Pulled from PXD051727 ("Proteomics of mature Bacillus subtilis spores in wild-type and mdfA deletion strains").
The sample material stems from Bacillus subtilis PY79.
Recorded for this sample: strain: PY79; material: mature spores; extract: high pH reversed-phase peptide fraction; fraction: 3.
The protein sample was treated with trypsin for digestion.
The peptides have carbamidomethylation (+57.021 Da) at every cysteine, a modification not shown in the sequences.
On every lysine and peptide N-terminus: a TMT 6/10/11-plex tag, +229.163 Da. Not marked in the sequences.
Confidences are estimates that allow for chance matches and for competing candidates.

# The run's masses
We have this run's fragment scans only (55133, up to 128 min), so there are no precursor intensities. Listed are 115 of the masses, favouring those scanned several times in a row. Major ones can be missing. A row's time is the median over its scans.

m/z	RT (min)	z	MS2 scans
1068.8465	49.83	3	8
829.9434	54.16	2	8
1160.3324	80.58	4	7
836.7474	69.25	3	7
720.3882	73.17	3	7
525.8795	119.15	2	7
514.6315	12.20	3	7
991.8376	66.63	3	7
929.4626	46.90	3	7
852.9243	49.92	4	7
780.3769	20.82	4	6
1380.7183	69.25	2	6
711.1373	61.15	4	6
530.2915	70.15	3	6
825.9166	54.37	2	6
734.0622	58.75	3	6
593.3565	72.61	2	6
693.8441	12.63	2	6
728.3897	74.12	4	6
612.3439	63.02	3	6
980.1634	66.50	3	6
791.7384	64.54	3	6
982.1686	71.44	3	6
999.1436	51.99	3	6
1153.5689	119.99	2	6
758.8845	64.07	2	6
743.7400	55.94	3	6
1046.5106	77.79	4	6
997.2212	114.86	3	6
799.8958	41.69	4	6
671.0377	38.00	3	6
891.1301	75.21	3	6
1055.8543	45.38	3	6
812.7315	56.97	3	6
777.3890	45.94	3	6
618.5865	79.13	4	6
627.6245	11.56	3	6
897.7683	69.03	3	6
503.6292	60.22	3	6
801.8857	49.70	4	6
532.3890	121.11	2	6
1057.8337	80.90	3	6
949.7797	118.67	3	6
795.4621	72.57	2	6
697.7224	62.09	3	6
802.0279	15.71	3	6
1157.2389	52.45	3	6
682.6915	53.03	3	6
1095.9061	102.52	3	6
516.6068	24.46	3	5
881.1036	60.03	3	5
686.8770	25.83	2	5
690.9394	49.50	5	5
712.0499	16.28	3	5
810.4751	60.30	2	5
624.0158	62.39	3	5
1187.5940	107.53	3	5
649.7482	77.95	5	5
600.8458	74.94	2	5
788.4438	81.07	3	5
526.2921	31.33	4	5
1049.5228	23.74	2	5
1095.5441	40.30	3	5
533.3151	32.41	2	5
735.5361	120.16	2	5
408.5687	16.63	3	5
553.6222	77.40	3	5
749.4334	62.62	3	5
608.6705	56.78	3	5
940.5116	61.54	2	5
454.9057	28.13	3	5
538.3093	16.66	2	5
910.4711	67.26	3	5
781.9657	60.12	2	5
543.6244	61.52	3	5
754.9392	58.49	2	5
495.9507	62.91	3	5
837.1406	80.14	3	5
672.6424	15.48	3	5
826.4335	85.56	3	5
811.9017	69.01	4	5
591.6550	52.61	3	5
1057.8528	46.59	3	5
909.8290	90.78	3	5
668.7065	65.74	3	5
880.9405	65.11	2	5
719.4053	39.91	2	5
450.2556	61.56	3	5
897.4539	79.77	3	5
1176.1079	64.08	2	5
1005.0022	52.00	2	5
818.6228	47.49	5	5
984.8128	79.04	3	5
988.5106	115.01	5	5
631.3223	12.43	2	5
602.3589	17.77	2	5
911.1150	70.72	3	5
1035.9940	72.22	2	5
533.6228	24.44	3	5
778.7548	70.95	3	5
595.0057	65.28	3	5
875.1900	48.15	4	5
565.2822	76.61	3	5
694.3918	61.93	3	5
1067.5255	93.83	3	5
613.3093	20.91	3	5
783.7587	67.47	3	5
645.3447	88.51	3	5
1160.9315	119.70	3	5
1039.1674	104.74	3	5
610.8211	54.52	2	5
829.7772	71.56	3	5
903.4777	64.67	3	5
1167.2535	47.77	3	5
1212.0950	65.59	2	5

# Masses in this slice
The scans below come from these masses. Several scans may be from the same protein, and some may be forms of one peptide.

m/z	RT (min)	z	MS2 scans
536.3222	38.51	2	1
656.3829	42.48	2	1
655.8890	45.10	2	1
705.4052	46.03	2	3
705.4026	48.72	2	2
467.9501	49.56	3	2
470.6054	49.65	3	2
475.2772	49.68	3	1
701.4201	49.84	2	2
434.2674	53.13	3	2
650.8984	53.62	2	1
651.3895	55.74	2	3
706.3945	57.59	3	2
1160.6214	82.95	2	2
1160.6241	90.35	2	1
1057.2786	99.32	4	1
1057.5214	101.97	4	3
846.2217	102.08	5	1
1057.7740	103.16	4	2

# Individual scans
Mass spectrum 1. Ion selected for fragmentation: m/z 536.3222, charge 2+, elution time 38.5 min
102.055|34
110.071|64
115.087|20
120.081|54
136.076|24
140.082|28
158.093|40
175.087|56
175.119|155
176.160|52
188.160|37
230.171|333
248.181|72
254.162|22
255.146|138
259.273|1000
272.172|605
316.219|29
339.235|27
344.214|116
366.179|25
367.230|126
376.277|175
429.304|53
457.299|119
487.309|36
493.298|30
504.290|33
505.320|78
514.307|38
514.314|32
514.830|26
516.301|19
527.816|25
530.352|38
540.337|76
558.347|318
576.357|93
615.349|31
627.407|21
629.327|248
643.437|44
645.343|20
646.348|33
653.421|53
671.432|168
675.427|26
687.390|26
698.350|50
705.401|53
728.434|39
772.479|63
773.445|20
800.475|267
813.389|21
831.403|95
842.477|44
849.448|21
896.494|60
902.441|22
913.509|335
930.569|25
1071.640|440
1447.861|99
What each peak is: 102.06 is immonium E, 158.09 is y1-NH3, 175.12 is y1, 230.17 is cleaved tag, 254.16 is y2-H2O, 255.15 is y2-NH3, 272.17 is y2, 316.22 is a1, 344.21 is b1, 429.30 is a2, 457.30 is b2, 527.82 is parent-NH3 2+, 530.35 is a3, 540.34 is b3-H2O, 558.35 is b3, 615.35 is y5, 643.44 is a4, 653.42 is b4-H2O, 671.43 is b4, 728.43 is y6, 772.48 is a5, 800.48 is b5, 1071.64 is parent
Ranking:
1) NLTIEPR - 99%

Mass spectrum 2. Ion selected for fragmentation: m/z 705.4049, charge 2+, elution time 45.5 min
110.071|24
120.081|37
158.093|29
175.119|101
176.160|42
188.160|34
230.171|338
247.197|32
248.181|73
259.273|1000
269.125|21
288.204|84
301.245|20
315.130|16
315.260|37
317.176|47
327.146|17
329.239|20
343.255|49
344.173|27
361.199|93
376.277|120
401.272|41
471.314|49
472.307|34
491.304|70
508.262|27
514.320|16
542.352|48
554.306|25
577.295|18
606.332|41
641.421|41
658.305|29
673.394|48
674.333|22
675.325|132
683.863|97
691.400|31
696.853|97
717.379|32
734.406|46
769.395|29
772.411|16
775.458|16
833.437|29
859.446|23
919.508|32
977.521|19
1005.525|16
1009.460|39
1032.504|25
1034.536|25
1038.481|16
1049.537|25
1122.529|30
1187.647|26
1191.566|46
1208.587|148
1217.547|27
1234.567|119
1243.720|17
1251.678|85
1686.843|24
What each peak is: 230.17 is cleaved tag, 315.26 is a1, 343.26 is b1, 376.28 is y1, 471.31 is b2, 491.30 is y2, 542.35 is b3, 606.33 is y3, 641.42 is b4, 769.40 is y4, 919.51 is b6, 1034.54 is b7
Ranking:
1) IQAVYDDK - 90%

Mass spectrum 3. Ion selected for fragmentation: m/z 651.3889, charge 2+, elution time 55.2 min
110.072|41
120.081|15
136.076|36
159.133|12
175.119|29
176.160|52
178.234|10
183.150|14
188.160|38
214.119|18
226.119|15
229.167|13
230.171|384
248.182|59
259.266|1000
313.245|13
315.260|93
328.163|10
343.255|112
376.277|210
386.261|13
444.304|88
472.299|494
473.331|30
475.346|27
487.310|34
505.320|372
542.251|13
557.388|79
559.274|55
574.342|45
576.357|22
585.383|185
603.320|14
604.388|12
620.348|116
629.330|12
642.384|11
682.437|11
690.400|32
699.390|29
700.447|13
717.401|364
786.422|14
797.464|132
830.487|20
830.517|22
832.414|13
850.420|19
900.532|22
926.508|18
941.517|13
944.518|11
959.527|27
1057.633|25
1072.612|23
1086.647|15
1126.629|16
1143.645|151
What each peak is: 230.17 is cleaved tag, 315.26 is a1, 343.26 is b1, 376.28 is y1, 444.30 is a2, 472.30 is b2, 487.31 is y2-H2O, 505.32 is y2, 557.39 is a3, 585.38 is b3, 603.32 is y3-NH3, 620.35 is y3, 642.38 is parent-H2O 2+, 682.44 is b4, 699.39 is y4-H2O, 717.40 is y4, 797.46 is b5, 830.49 is y5, 926.51 is b6, 941.52 is y6-H2O, 959.53 is y6
Ranking:
1) LEIPN(deam)EK - 99%

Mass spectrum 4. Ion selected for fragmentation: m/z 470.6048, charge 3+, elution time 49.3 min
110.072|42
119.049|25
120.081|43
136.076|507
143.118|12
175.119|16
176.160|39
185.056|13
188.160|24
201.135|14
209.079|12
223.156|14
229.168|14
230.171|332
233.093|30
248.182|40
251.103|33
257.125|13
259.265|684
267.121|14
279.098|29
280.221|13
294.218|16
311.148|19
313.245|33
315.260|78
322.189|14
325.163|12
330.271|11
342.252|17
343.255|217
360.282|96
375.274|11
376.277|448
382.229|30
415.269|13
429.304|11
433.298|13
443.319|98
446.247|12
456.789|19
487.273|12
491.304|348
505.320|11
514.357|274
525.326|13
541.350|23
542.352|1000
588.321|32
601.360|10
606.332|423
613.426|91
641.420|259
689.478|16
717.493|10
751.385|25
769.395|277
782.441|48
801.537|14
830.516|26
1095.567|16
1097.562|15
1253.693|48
The same neutral mass as scan 2, in a different charge state, but 4 min later. The peaks in common include scan 2's b1, b3, b4, y1, y2, y3 and y4.
What each peak is: 136.08 is immonium Y, 230.17 is cleaved tag, 251.10 is internal YD-CO, 279.10 is internal YD, 315.26 is a1, 343.26 is b1, 376.28 is y1, 443.32 is a2, 491.30 is y2, 514.36 is a3, 525.33 is b3-NH3, 542.35 is b3, 588.32 is y3-H2O, 606.33 is y3, 613.43 is a4, 641.42 is b4, 751.39 is y4-H2O, 769.40 is y4
Ranking:
1) IQAVYDDK - 99%

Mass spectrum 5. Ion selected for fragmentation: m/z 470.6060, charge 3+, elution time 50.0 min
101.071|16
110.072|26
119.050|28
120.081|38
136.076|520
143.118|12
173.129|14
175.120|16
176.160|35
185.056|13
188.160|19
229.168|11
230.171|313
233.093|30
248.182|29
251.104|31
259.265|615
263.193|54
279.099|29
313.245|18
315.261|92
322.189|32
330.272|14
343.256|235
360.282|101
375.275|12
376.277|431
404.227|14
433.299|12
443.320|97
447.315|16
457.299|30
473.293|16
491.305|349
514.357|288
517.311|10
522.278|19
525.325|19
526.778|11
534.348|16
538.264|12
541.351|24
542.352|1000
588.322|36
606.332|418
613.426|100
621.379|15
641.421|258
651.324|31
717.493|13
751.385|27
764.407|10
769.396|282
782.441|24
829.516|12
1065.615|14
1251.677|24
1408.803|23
The same neutral mass as scan 2, at another charge, but 4 min later. Shared peaks include that scan's b1, b3, b4, y1, y2, y3 and y4.
What each peak is: 101.07 is immonium Q, 136.08 is immonium Y, 230.17 is cleaved tag, 251.10 is internal YD-CO, 279.10 is internal YD, 315.26 is a1, 343.26 is b1, 376.28 is y1, 443.32 is a2, 473.29 is y2-H2O, 491.31 is y2, 514.36 is a3, 525.33 is b3-NH3, 542.35 is b3, 588.32 is y3-H2O, 606.33 is y3, 613.43 is a4, 641.42 is b4, 751.39 is y4-H2O, 769.40 is y4
Ranking:
1) IQAVYDDK - 99%

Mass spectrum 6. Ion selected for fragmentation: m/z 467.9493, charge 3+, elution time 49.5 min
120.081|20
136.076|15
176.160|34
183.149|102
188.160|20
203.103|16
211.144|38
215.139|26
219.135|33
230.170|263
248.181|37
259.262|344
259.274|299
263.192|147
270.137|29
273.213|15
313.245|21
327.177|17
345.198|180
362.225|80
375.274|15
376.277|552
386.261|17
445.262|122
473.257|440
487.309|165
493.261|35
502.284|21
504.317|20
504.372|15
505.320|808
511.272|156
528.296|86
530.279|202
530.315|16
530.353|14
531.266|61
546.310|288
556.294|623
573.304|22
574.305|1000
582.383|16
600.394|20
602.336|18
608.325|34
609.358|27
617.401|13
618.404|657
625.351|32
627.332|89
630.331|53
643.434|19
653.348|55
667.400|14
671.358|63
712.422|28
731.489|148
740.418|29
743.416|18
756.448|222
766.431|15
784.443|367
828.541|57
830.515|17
What each peak is: 183.15 is internal PL-CO, 211.14 is internal PL, 230.17 is cleaved tag, 345.20 is b1, 376.28 is y1, 445.26 is a2, 473.26 is b2, 487.31 is y2-H2O, 505.32 is y2, 546.31 is a3, 556.29 is b3-H2O, 574.31 is b3, 600.39 is y3-H2O, 618.40 is y3, 653.35 is b4-H2O, 671.36 is b4, 731.49 is y4, 756.45 is a5, 766.43 is b5-H2O, 784.44 is b5, 828.54 is y5
Ranking:
1) DQTPLLEK - 99%

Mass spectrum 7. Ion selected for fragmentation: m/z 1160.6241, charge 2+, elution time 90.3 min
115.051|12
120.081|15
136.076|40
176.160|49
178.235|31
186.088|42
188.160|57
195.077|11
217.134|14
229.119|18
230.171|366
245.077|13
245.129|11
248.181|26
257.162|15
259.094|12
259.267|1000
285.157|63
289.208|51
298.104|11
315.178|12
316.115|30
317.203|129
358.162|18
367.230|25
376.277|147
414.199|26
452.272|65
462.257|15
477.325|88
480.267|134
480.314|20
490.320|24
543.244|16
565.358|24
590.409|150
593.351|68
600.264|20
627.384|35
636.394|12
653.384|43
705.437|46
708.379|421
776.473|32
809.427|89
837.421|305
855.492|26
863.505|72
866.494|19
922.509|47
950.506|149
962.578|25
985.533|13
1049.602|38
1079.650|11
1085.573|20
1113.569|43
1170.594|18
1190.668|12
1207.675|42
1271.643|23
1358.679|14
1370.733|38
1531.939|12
What each peak is: 136.08 is immonium Y, 229.12 is internal LD, 230.17 is cleaved tag, 245.08 is internal DE, 289.21 is a1, 317.20 is b1, 358.16 is internal LDE, 376.28 is y1, 452.27 is a2, 462.26 is b2-H2O, 477.33 is y2, 480.27 is b2, 565.36 is a3, 590.41 is y3, 593.35 is b3, 705.44 is y4, 708.38 is b4, 776.47 is y5, 809.43 is a5, 837.42 is b5, 863.51 is y6, 922.51 is a6, 950.51 is b6, 962.58 is y7, 1049.60 is y8, 1085.57 is a7, 1113.57 is b7, 1170.59 is b8, 1207.68 is y10, 1271.64 is b9, 1358.68 is b10, 1370.73 is y11
Ranking:
1) SYLDELYGTSVSADLTK - 99%

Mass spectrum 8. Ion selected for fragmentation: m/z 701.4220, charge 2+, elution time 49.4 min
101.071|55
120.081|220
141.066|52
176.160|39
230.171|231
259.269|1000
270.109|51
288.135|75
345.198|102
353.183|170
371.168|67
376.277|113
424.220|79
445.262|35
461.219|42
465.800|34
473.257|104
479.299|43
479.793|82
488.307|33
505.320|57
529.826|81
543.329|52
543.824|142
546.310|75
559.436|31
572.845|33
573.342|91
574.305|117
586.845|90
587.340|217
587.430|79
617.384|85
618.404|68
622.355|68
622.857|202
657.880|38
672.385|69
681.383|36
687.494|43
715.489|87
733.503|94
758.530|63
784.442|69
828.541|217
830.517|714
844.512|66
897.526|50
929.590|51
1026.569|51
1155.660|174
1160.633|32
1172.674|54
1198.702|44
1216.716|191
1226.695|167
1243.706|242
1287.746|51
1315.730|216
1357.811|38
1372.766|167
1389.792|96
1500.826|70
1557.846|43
Same neutral mass as scan 6, at another charge and at about the same time. The peaks in common include scan 6's b1, b2, b3, b5, y1, y2, y3 and y5.
What each peak is: 101.07 is immonium Q, 230.17 is cleaved tag, 345.20 is b1, 376.28 is y1, 445.26 is a2, 473.26 is b2, 505.32 is y2, 546.31 is a3, 574.31 is b3, 618.40 is y3, 784.44 is b5, 828.54 is y5, 897.53 is b6, 929.59 is y6, 1026.57 is b7
Ranking:
1) DQTPLLEK - 99%

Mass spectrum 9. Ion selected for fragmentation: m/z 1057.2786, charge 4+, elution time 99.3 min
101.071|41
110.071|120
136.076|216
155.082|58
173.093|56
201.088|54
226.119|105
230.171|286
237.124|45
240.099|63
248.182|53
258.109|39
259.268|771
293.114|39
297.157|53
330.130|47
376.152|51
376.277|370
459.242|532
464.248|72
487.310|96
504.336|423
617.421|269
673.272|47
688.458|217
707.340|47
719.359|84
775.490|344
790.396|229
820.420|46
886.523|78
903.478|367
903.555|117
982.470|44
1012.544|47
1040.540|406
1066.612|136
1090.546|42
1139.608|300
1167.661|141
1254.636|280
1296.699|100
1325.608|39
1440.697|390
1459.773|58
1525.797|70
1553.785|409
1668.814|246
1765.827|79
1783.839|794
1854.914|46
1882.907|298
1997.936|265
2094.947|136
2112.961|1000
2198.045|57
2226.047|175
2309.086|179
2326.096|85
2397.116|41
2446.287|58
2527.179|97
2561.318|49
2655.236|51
What each peak is: 101.07 is immonium Q, 110.07 is immonium H, 136.08 is immonium Y, 155.08 is internal TA-H2O, 173.09 is internal TA, 201.09 is internal AE, 230.17 is cleaved tag, 240.10 is internal EQ-H2O, 258.11 is internal EQ, 293.11 is internal YE, 330.13 is internal DDV, 376.15 is internal DPY, 376.28 is y1, 459.24 is b2, 487.31 is y2-NH3, 504.34 is y2, 617.42 is y3, 688.46 is y4, 719.36 is b4, 775.49 is y5, 790.40 is b5, 886.52 is y6-NH3, 903.48 is b6, 903.56 is y6, 1012.54 is a7, 1040.54 is b7, 1066.61 is y7, 1139.61 is b8, 1167.66 is y8, 1296.70 is y9, 1459.77 is y10, 1765.83 is b14-NH3, 2094.95 is b17-NH3, 2309.09 is b19-NH3, 2326.10 is b19
Ranking:
1) NDPYALHVNGEIDDVDDITAEQLYETYQSAIQK - 99%

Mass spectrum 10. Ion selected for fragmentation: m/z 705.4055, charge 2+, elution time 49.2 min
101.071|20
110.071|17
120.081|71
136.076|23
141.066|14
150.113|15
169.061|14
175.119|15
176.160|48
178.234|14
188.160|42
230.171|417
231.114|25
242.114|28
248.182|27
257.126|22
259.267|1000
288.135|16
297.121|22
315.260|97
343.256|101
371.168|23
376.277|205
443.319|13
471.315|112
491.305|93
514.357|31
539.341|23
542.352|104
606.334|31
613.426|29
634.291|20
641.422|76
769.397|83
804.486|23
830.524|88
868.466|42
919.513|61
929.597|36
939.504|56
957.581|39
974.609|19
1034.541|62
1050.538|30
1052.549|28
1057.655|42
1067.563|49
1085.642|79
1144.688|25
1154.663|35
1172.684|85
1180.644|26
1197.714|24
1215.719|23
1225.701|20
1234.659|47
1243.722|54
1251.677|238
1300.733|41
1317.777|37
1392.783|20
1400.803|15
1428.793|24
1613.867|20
The same neutral mass as scan 5, in a different charge state. Recurring here: scan 5's b1, b3, b4, y1, y2, y3 and y4.
What each peak is: 101.07 is immonium Q, 136.08 is immonium Y, 230.17 is cleaved tag, 315.26 is a1, 343.26 is b1, 376.28 is y1, 443.32 is a2, 471.32 is b2, 491.31 is y2, 514.36 is a3, 542.35 is b3, 606.33 is y3, 613.43 is a4, 641.42 is b4, 769.40 is y4, 804.49 is b5, 868.47 is y5, 919.51 is b6, 939.50 is y6, 1034.54 is b7, 1050.54 is y7-NH3, 1067.56 is y7
Ranking:
1) IQAVYDDK - 99%

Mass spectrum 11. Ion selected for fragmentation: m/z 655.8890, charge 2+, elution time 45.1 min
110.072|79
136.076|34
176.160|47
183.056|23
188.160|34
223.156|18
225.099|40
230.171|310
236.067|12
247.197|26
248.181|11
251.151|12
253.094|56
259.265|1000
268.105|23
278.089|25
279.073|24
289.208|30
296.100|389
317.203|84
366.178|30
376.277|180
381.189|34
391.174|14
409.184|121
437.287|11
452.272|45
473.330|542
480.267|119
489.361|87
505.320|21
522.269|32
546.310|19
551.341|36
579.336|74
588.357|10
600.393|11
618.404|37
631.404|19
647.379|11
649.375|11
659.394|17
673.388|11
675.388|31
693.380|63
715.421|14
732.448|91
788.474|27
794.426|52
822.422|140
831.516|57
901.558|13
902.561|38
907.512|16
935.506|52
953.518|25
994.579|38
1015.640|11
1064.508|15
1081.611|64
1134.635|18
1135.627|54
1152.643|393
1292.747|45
What each peak is: 136.08 is immonium Y, 230.17 is cleaved tag, 289.21 is a1, 317.20 is b1, 376.28 is y1, 452.27 is a2, 480.27 is b2, 489.36 is y2, 551.34 is a3, 579.34 is b3, 600.39 is y3-H2O, 618.40 is y3, 647.38 is parent-NH3 2+, 693.38 is b4, 715.42 is y4-NH3, 732.45 is y4, 794.43 is a5, 822.42 is b5, 831.52 is y5, 907.51 is a6, 935.51 is b6, 994.58 is y6
Ranking:
1) SYVNELK - 99%

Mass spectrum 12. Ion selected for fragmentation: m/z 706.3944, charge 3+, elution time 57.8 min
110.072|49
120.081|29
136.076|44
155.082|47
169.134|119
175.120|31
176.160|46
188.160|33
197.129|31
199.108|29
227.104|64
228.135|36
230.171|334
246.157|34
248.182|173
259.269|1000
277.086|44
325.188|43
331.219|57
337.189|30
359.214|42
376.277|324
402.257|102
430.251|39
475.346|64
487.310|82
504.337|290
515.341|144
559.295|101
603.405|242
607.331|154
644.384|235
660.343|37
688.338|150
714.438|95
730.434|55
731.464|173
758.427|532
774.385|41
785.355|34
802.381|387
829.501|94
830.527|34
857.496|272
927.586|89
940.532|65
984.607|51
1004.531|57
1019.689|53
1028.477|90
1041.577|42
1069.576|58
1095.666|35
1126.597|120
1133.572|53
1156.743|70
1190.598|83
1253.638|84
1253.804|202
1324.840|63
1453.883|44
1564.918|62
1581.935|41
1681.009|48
What each peak is: 230.17 is cleaved tag, 325.19 is internal PVQ, 331.22 is b1, 376.28 is y1, 402.26 is b2, 487.31 is y2-NH3, 504.34 is y2, 515.34 is b3, 603.41 is y3, 644.38 is b4, 714.44 is y4-NH3, 730.43 is a5, 731.46 is y4, 758.43 is b5, 829.50 is a6, 830.53 is y5, 857.50 is b6, 927.59 is y6, 940.53 is b7-CH4SO, 984.61 is y7, 1004.53 is b7, 1069.58 is b8-CH4SO, 1126.60 is b9-CH4SO, 1133.57 is b8, 1190.60 is b9
Ranking:
1) TALENVM(ox)EGPVQVQK - 99%

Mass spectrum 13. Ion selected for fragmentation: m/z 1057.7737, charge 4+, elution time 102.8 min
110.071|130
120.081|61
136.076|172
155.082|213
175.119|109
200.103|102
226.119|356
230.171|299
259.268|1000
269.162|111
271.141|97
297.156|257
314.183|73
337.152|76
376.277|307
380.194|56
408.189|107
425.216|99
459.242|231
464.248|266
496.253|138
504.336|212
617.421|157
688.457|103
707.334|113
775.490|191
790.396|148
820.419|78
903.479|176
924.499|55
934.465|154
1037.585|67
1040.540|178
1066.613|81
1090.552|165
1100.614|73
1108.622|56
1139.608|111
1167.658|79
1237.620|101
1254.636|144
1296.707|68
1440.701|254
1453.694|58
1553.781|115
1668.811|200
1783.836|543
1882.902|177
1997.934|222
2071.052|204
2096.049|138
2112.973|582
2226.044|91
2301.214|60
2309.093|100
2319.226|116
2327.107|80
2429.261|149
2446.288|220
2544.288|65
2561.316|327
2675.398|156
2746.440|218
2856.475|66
What each peak is: 110.07 is immonium H, 136.08 is immonium Y, 230.17 is cleaved tag, 376.28 is y1, 459.24 is b2, 504.34 is y2, 617.42 is y3, 688.46 is y4, 775.49 is y5, 790.40 is b5, 903.48 is b6, 1040.54 is b7, 1066.61 is y7, 1139.61 is b8, 1167.66 is y8, 1237.62 is b9-NH3, 1254.64 is b9, 1296.71 is y9, 1440.70 is b11, 1553.78 is b12, 1668.81 is b13, 1783.84 is b14, 1882.90 is b15, 1997.93 is b16, 2112.97 is b17, 2226.04 is b18, 2309.09 is b19-H2O, 2327.11 is b19
Ranking:
1) NDPYALHVN(deam)GEIDDVDDITAEQLYETYQSAIQK selected as M+1 - 90%

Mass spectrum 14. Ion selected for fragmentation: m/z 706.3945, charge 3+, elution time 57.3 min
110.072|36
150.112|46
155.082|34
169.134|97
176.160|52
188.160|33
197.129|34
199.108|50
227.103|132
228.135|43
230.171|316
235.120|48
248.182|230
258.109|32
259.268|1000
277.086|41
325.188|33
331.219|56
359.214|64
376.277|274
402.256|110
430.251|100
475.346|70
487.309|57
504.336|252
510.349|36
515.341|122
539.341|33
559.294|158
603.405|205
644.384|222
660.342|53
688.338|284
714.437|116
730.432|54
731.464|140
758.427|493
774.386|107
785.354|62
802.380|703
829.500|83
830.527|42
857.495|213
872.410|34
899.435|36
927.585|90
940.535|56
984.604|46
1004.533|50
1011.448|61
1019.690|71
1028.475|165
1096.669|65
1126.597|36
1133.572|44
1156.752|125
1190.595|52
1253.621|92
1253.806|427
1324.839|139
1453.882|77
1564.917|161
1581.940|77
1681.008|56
Same precursor as scan 12. Recurring here: scan 12's b9, y1, y2, y3, y4, y5, y6 and y7.
What each peak is: 230.17 is cleaved tag, 325.19 is internal PVQ, 331.22 is b1, 376.28 is y1, 402.26 is b2, 487.31 is y2-NH3, 504.34 is y2, 515.34 is b3, 603.41 is y3, 644.38 is b4, 714.44 is y4-NH3, 730.43 is a5, 731.46 is y4, 758.43 is b5, 829.50 is a6, 830.53 is y5, 857.50 is b6, 927.59 is y6, 940.54 is b7-CH4SO, 984.60 is y7, 1004.53 is b7, 1126.60 is b9-CH4SO, 1133.57 is b8, 1190.60 is b9
Ranking:
1) TALENVM(ox)EGPVQVQK - 99%

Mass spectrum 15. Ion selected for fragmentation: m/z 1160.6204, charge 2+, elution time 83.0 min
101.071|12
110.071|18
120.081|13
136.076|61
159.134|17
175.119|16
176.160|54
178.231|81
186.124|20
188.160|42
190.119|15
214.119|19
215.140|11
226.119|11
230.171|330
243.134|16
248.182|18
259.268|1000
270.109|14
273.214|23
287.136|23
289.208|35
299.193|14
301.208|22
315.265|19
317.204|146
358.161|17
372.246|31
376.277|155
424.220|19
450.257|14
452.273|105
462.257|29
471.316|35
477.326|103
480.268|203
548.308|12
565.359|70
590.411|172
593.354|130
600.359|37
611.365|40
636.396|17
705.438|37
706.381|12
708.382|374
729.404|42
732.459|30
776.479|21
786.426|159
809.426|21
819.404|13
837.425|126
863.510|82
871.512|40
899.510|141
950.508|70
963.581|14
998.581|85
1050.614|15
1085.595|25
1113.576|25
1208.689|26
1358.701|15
Same precursor as scan 7, but 7 min earlier. Recurring here: scan 7's b6, b7, y1, y2, y3, y4, y5 and y6.
What each peak is: 136.08 is immonium Y, 215.14 is internal LT, 230.17 is cleaved tag, 243.13 is internal EL, 289.21 is a1, 317.20 is b1, 358.16 is internal LDE, 376.28 is y1, 452.27 is a2, 462.26 is b2-H2O, 477.33 is y2, 480.27 is b2, 565.36 is a3, 590.41 is y3, 593.35 is b3, 705.44 is y4, 708.38 is b4, 776.48 is y5, 809.43 is a5, 837.43 is b5, 863.51 is y6, 950.51 is b6, 1113.58 is b7
Ranking:
1) SYLDELYGTSVSADLTK - 99%

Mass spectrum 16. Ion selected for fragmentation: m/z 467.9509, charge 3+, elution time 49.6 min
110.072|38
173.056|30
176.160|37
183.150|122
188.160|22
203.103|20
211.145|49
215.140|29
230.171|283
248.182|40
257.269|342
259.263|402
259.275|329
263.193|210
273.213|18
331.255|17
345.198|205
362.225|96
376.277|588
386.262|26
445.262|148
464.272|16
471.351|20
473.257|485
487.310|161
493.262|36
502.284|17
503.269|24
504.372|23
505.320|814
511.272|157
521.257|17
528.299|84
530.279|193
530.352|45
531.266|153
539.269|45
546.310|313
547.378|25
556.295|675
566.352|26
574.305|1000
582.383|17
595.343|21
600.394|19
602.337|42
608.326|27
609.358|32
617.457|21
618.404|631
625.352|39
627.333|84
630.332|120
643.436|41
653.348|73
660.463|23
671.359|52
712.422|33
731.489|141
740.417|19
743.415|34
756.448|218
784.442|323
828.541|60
The same neutral mass as scan 8, at another charge and at about the same time. The peaks in common include that scan's b1, b2, b3, b5, y1, y2, y3 and y5.
What each peak is: 183.15 is internal PL-CO, 211.15 is internal PL, 230.17 is cleaved tag, 345.20 is b1, 376.28 is y1, 445.26 is a2, 473.26 is b2, 487.31 is y2-H2O, 505.32 is y2, 546.31 is a3, 556.30 is b3-H2O, 574.31 is b3, 600.39 is y3-H2O, 618.40 is y3, 653.35 is b4-H2O, 671.36 is b4, 731.49 is y4, 756.45 is a5, 784.44 is b5, 828.54 is y5
Ranking:
1) DQTPLLEK - 99%

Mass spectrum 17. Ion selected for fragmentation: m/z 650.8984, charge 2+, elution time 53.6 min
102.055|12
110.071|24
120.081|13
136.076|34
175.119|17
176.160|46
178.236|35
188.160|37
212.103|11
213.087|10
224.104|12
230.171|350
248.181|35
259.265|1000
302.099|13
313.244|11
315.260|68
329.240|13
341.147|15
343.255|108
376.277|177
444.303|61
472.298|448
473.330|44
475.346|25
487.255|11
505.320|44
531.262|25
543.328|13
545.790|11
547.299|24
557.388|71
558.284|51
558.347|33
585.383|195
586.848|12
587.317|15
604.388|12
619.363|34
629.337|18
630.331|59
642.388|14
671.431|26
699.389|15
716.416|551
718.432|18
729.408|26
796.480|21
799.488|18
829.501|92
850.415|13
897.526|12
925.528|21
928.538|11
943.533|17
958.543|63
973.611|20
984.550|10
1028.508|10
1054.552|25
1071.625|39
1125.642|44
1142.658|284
Relative to scan 3, the neutral mass is about 0.98 Da lighter. The peaks in common include that scan's b1, b2, b3, y1 and y2. Shifted by that mass: scan 3's b5 to 796.48, b6 to 925.53, y3 to 619.36, y4 to 716.42, y5 to 829.50.
What each peak is: 102.06 is immonium E, 212.10 is internal PN, 230.17 is cleaved tag, 315.26 is a1, 341.15 is internal PNE, 343.26 is b1, 376.28 is y1, 444.30 is a2, 472.30 is b2, 505.32 is y2, 557.39 is a3, 585.38 is b3, 619.36 is y3, 642.39 is parent-NH3 2+, 699.39 is y4-NH3, 716.42 is y4, 796.48 is b5, 829.50 is y5, 897.53 is a6, 925.53 is b6, 958.54 is y6
Ranking:
1) LEIPNEK - 99%

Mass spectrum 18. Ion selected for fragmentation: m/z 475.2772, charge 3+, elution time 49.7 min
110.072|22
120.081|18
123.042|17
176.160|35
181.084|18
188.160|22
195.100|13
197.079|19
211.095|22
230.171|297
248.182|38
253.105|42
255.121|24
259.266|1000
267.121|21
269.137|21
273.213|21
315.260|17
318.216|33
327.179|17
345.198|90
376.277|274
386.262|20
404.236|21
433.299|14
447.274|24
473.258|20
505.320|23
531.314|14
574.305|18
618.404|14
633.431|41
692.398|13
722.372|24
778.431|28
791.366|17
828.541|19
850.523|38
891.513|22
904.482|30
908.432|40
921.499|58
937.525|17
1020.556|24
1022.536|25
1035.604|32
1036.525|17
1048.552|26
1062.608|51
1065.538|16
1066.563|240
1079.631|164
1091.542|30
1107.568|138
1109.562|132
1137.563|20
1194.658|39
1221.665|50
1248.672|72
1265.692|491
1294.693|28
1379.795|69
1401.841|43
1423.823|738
What each peak is: no assignments
Ranking: no reliable match

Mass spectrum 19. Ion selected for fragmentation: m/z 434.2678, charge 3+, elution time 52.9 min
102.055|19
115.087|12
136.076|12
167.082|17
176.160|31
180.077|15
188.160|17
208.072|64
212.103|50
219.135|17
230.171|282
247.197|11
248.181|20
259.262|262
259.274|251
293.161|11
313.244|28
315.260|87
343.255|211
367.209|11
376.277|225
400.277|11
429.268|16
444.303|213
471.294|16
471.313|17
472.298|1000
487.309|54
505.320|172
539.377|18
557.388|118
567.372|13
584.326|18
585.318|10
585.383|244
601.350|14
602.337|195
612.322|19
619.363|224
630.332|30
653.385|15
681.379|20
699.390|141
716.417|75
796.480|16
The same neutral mass as scan 17, at another charge. The peaks in common include that scan's b1, b2, b3, b5, y1, y2, y3 and y4.
What each peak is: 102.06 is immonium E, 212.10 is internal PN, 230.17 is cleaved tag, 315.26 is a1, 343.26 is b1, 376.28 is y1, 444.30 is a2, 472.30 is b2, 487.31 is y2-H2O, 505.32 is y2, 557.39 is a3, 567.37 is b3-H2O, 585.38 is b3, 601.35 is y3-H2O, 602.34 is y3-NH3, 619.36 is y3, 699.39 is y4-NH3, 716.42 is y4, 796.48 is b5
Ranking:
1) LEIPNEK - 99%

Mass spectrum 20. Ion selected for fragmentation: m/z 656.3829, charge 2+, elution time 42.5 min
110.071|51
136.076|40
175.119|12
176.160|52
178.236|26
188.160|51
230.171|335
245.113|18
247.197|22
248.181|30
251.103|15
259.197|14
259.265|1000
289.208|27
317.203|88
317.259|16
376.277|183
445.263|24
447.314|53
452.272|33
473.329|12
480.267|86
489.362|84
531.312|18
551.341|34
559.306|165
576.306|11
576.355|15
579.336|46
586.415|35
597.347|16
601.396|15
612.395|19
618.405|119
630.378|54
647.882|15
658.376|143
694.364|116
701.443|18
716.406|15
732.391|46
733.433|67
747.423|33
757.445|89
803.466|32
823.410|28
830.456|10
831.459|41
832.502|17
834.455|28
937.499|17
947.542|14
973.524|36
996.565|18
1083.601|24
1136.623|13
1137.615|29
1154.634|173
Relative to scan 11, this peptide measures about 0.99 Da heavier. Shared peaks include scan 11's b1, b2, b3, y1, y2 and y3. Shifted by that mass: scan 11's b4 to 694.36, b5 to 823.41, y4 to 733.43, y5 to 832.50.
What each peak is: 136.08 is immonium Y, 230.17 is cleaved tag, 289.21 is a1, 317.20 is b1, 376.28 is y1, 452.27 is a2, 480.27 is b2, 489.36 is y2, 551.34 is a3, 579.34 is b3, 618.41 is y3, 694.36 is b4, 716.41 is y4-NH3, 733.43 is y4, 823.41 is b5, 832.50 is y5
Ranking:
1) SYVN(deam)ELK - 99%

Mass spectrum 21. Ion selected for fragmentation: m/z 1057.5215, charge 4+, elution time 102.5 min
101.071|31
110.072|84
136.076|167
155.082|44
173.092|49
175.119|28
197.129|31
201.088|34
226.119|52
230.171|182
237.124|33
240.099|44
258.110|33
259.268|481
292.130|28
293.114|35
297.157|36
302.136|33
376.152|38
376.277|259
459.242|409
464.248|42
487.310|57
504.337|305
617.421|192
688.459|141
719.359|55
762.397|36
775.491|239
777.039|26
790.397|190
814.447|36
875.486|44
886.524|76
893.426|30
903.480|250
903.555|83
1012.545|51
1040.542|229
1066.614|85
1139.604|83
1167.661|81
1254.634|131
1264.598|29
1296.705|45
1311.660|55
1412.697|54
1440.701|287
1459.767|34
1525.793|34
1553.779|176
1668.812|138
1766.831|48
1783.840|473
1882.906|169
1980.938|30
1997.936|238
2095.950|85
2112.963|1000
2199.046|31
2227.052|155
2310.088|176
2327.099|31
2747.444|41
Compared with scan 9, the neutral mass is about 0.97 Da heavier. Recurring here: that scan's y3, y4, y5, y6, y7, y8, y9 and y10. Moved by the same mass: scan 9's b19 to 2327.10.
What each peak is: 101.07 is immonium Q, 110.07 is immonium H, 136.08 is immonium Y, 155.08 is internal TA-H2O, 173.09 is internal TA, 201.09 is internal AE, 230.17 is cleaved tag, 240.10 is internal EQ-H2O, 258.11 is internal EQ, 292.13 is internal YQ, 293.11 is internal YE, 302.14 is internal TAE, 376.15 is internal DPY, 376.28 is y1, 459.24 is b2, 487.31 is y2-NH3, 504.34 is y2, 617.42 is y3, 688.46 is y4, 719.36 is b4, 762.40 is a5, 775.49 is y5, 790.40 is b5, 875.49 is a6, 886.52 is y6-NH3, 903.48 is b6, 903.56 is y6, 1012.55 is a7, 1040.54 is b7, 1066.61 is y7, 1139.60 is b8, 1167.66 is y8, 1254.63 is b9, 1296.71 is y9, 1311.66 is b10, 1440.70 is b11, 1459.77 is y10, 1525.79 is a12, 1553.78 is b12, 1668.81 is b13, 1783.84 is b14, 1882.91 is b15, 1997.94 is b16, 2095.95 is b17-NH3, 2112.96 is b17, 2310.09 is b19-NH3, 2327.10 is b19
Ranking:
1) NDPYALHVN(deam)GEIDDVDDITAEQLYETYQSAIQK - 99%

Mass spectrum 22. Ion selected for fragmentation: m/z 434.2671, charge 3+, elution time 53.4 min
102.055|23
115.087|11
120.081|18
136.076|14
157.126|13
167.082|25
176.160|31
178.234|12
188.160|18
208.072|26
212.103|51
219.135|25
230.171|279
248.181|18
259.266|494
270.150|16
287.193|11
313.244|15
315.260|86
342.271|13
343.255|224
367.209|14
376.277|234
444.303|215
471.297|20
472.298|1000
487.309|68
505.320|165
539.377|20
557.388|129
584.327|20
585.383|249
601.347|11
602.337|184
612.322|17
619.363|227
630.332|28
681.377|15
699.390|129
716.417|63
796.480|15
The same precursor as scan 19. Recurring here: scan 19's b1, b2, b3, b5, y1, y2, y3 and y4.
What each peak is: 102.06 is immonium E, 212.10 is internal PN, 230.17 is cleaved tag, 315.26 is a1, 343.26 is b1, 376.28 is y1, 444.30 is a2, 472.30 is b2, 487.31 is y2-H2O, 505.32 is y2, 557.39 is a3, 585.38 is b3, 601.35 is y3-H2O, 602.34 is y3-NH3, 619.36 is y3, 699.39 is y4-NH3, 716.42 is y4, 796.48 is b5
Ranking:
1) LEIPNEK - 99%

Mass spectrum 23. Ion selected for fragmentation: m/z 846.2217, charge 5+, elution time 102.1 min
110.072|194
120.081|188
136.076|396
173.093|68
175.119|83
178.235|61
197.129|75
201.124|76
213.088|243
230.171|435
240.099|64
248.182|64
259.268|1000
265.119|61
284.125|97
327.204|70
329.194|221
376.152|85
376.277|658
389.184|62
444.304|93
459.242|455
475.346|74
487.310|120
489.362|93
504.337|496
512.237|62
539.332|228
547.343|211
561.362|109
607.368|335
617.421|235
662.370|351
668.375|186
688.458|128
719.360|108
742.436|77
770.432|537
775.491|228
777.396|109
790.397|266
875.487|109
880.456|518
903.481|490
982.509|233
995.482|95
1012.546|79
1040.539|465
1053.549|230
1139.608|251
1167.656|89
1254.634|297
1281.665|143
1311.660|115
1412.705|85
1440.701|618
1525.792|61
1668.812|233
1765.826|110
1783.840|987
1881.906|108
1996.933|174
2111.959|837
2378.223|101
The same neutral mass as scan 21, at another charge and at about the same time. Shared peaks include scan 21's b13, b14, y1, y2, y3, y4, y5 and y8.
What each peak is: 110.07 is immonium H, 136.08 is immonium Y, 173.09 is internal TA, 213.09 is internal DP, 230.17 is cleaved tag, 265.12 is internal TY, 376.15 is internal DPY, 376.28 is y1, 459.24 is b2, 487.31 is y2-NH3, 504.34 is y2, 617.42 is y3, 688.46 is y4, 719.36 is b4, 775.49 is y5, 777.40 is b12 2+, 790.40 is b5, 875.49 is a6, 903.48 is b6, 1012.55 is a7, 1040.54 is b7, 1139.61 is b8, 1167.66 is y8, 1254.63 is b9, 1311.66 is b10, 1412.71 is a11, 1440.70 is b11, 1668.81 is b13, 1765.83 is b14-H2O, 1783.84 is b14
Ranking:
1) NDPYALHVN(deam)GEIDDVDDITAEQLYETYQSAIQK - 98%

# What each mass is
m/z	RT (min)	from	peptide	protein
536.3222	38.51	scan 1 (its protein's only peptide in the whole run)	NLTIEPR	yxeI (rests on one peptide)
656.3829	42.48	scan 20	SYVN(deam)ELK	ymfF
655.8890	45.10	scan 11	SYVNELK	ymfF
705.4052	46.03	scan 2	IQAVYDDK	ymfF
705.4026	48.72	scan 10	IQAVYDDK	ymfF
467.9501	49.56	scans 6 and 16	DQTPLLEK	ymfF
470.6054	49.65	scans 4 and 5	IQAVYDDK	ymfF
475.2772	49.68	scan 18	not assigned	-
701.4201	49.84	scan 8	DQTPLLEK	ymfF
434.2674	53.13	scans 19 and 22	LEIPNEK	ymfF
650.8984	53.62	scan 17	LEIPNEK	ymfF
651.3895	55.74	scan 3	LEIPN(deam)EK	ymfF
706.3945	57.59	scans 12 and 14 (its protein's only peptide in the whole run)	TALENVM(ox)EGPVQVQK	tcyC (rests on one peptide)
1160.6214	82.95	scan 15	SYLDELYGTSVSADLTK	ymfF
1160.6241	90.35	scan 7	SYLDELYGTSVSADLTK	ymfF
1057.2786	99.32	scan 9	NDPYALHVNGEIDDVDDITAEQLYETYQSAIQK	ymfF
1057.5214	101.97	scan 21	NDPYALHVN(deam)GEIDDVDDITAEQLYETYQSAIQK	ymfF
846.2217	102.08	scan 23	NDPYALHVN(deam)GEIDDVDDITAEQLYETYQSAIQK	ymfF
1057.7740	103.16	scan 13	NDPYALHVN(deam)GEIDDVDDITAEQLYETYQSAIQK selected as M+1	ymfF

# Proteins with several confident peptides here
- Scans 2, 3, 4, 5, 6, 7, 8, 9, 10, 11, 13, 15, 16, 17, 19, 20, 21, 22 and 23: 6 peptides of Probable inactive metalloprotease YmfF (ymfF, O31764). These scans cover residues 2-8, 67-83, 94-100, 104-111, 146-153 and 168-200 of its 426 residues.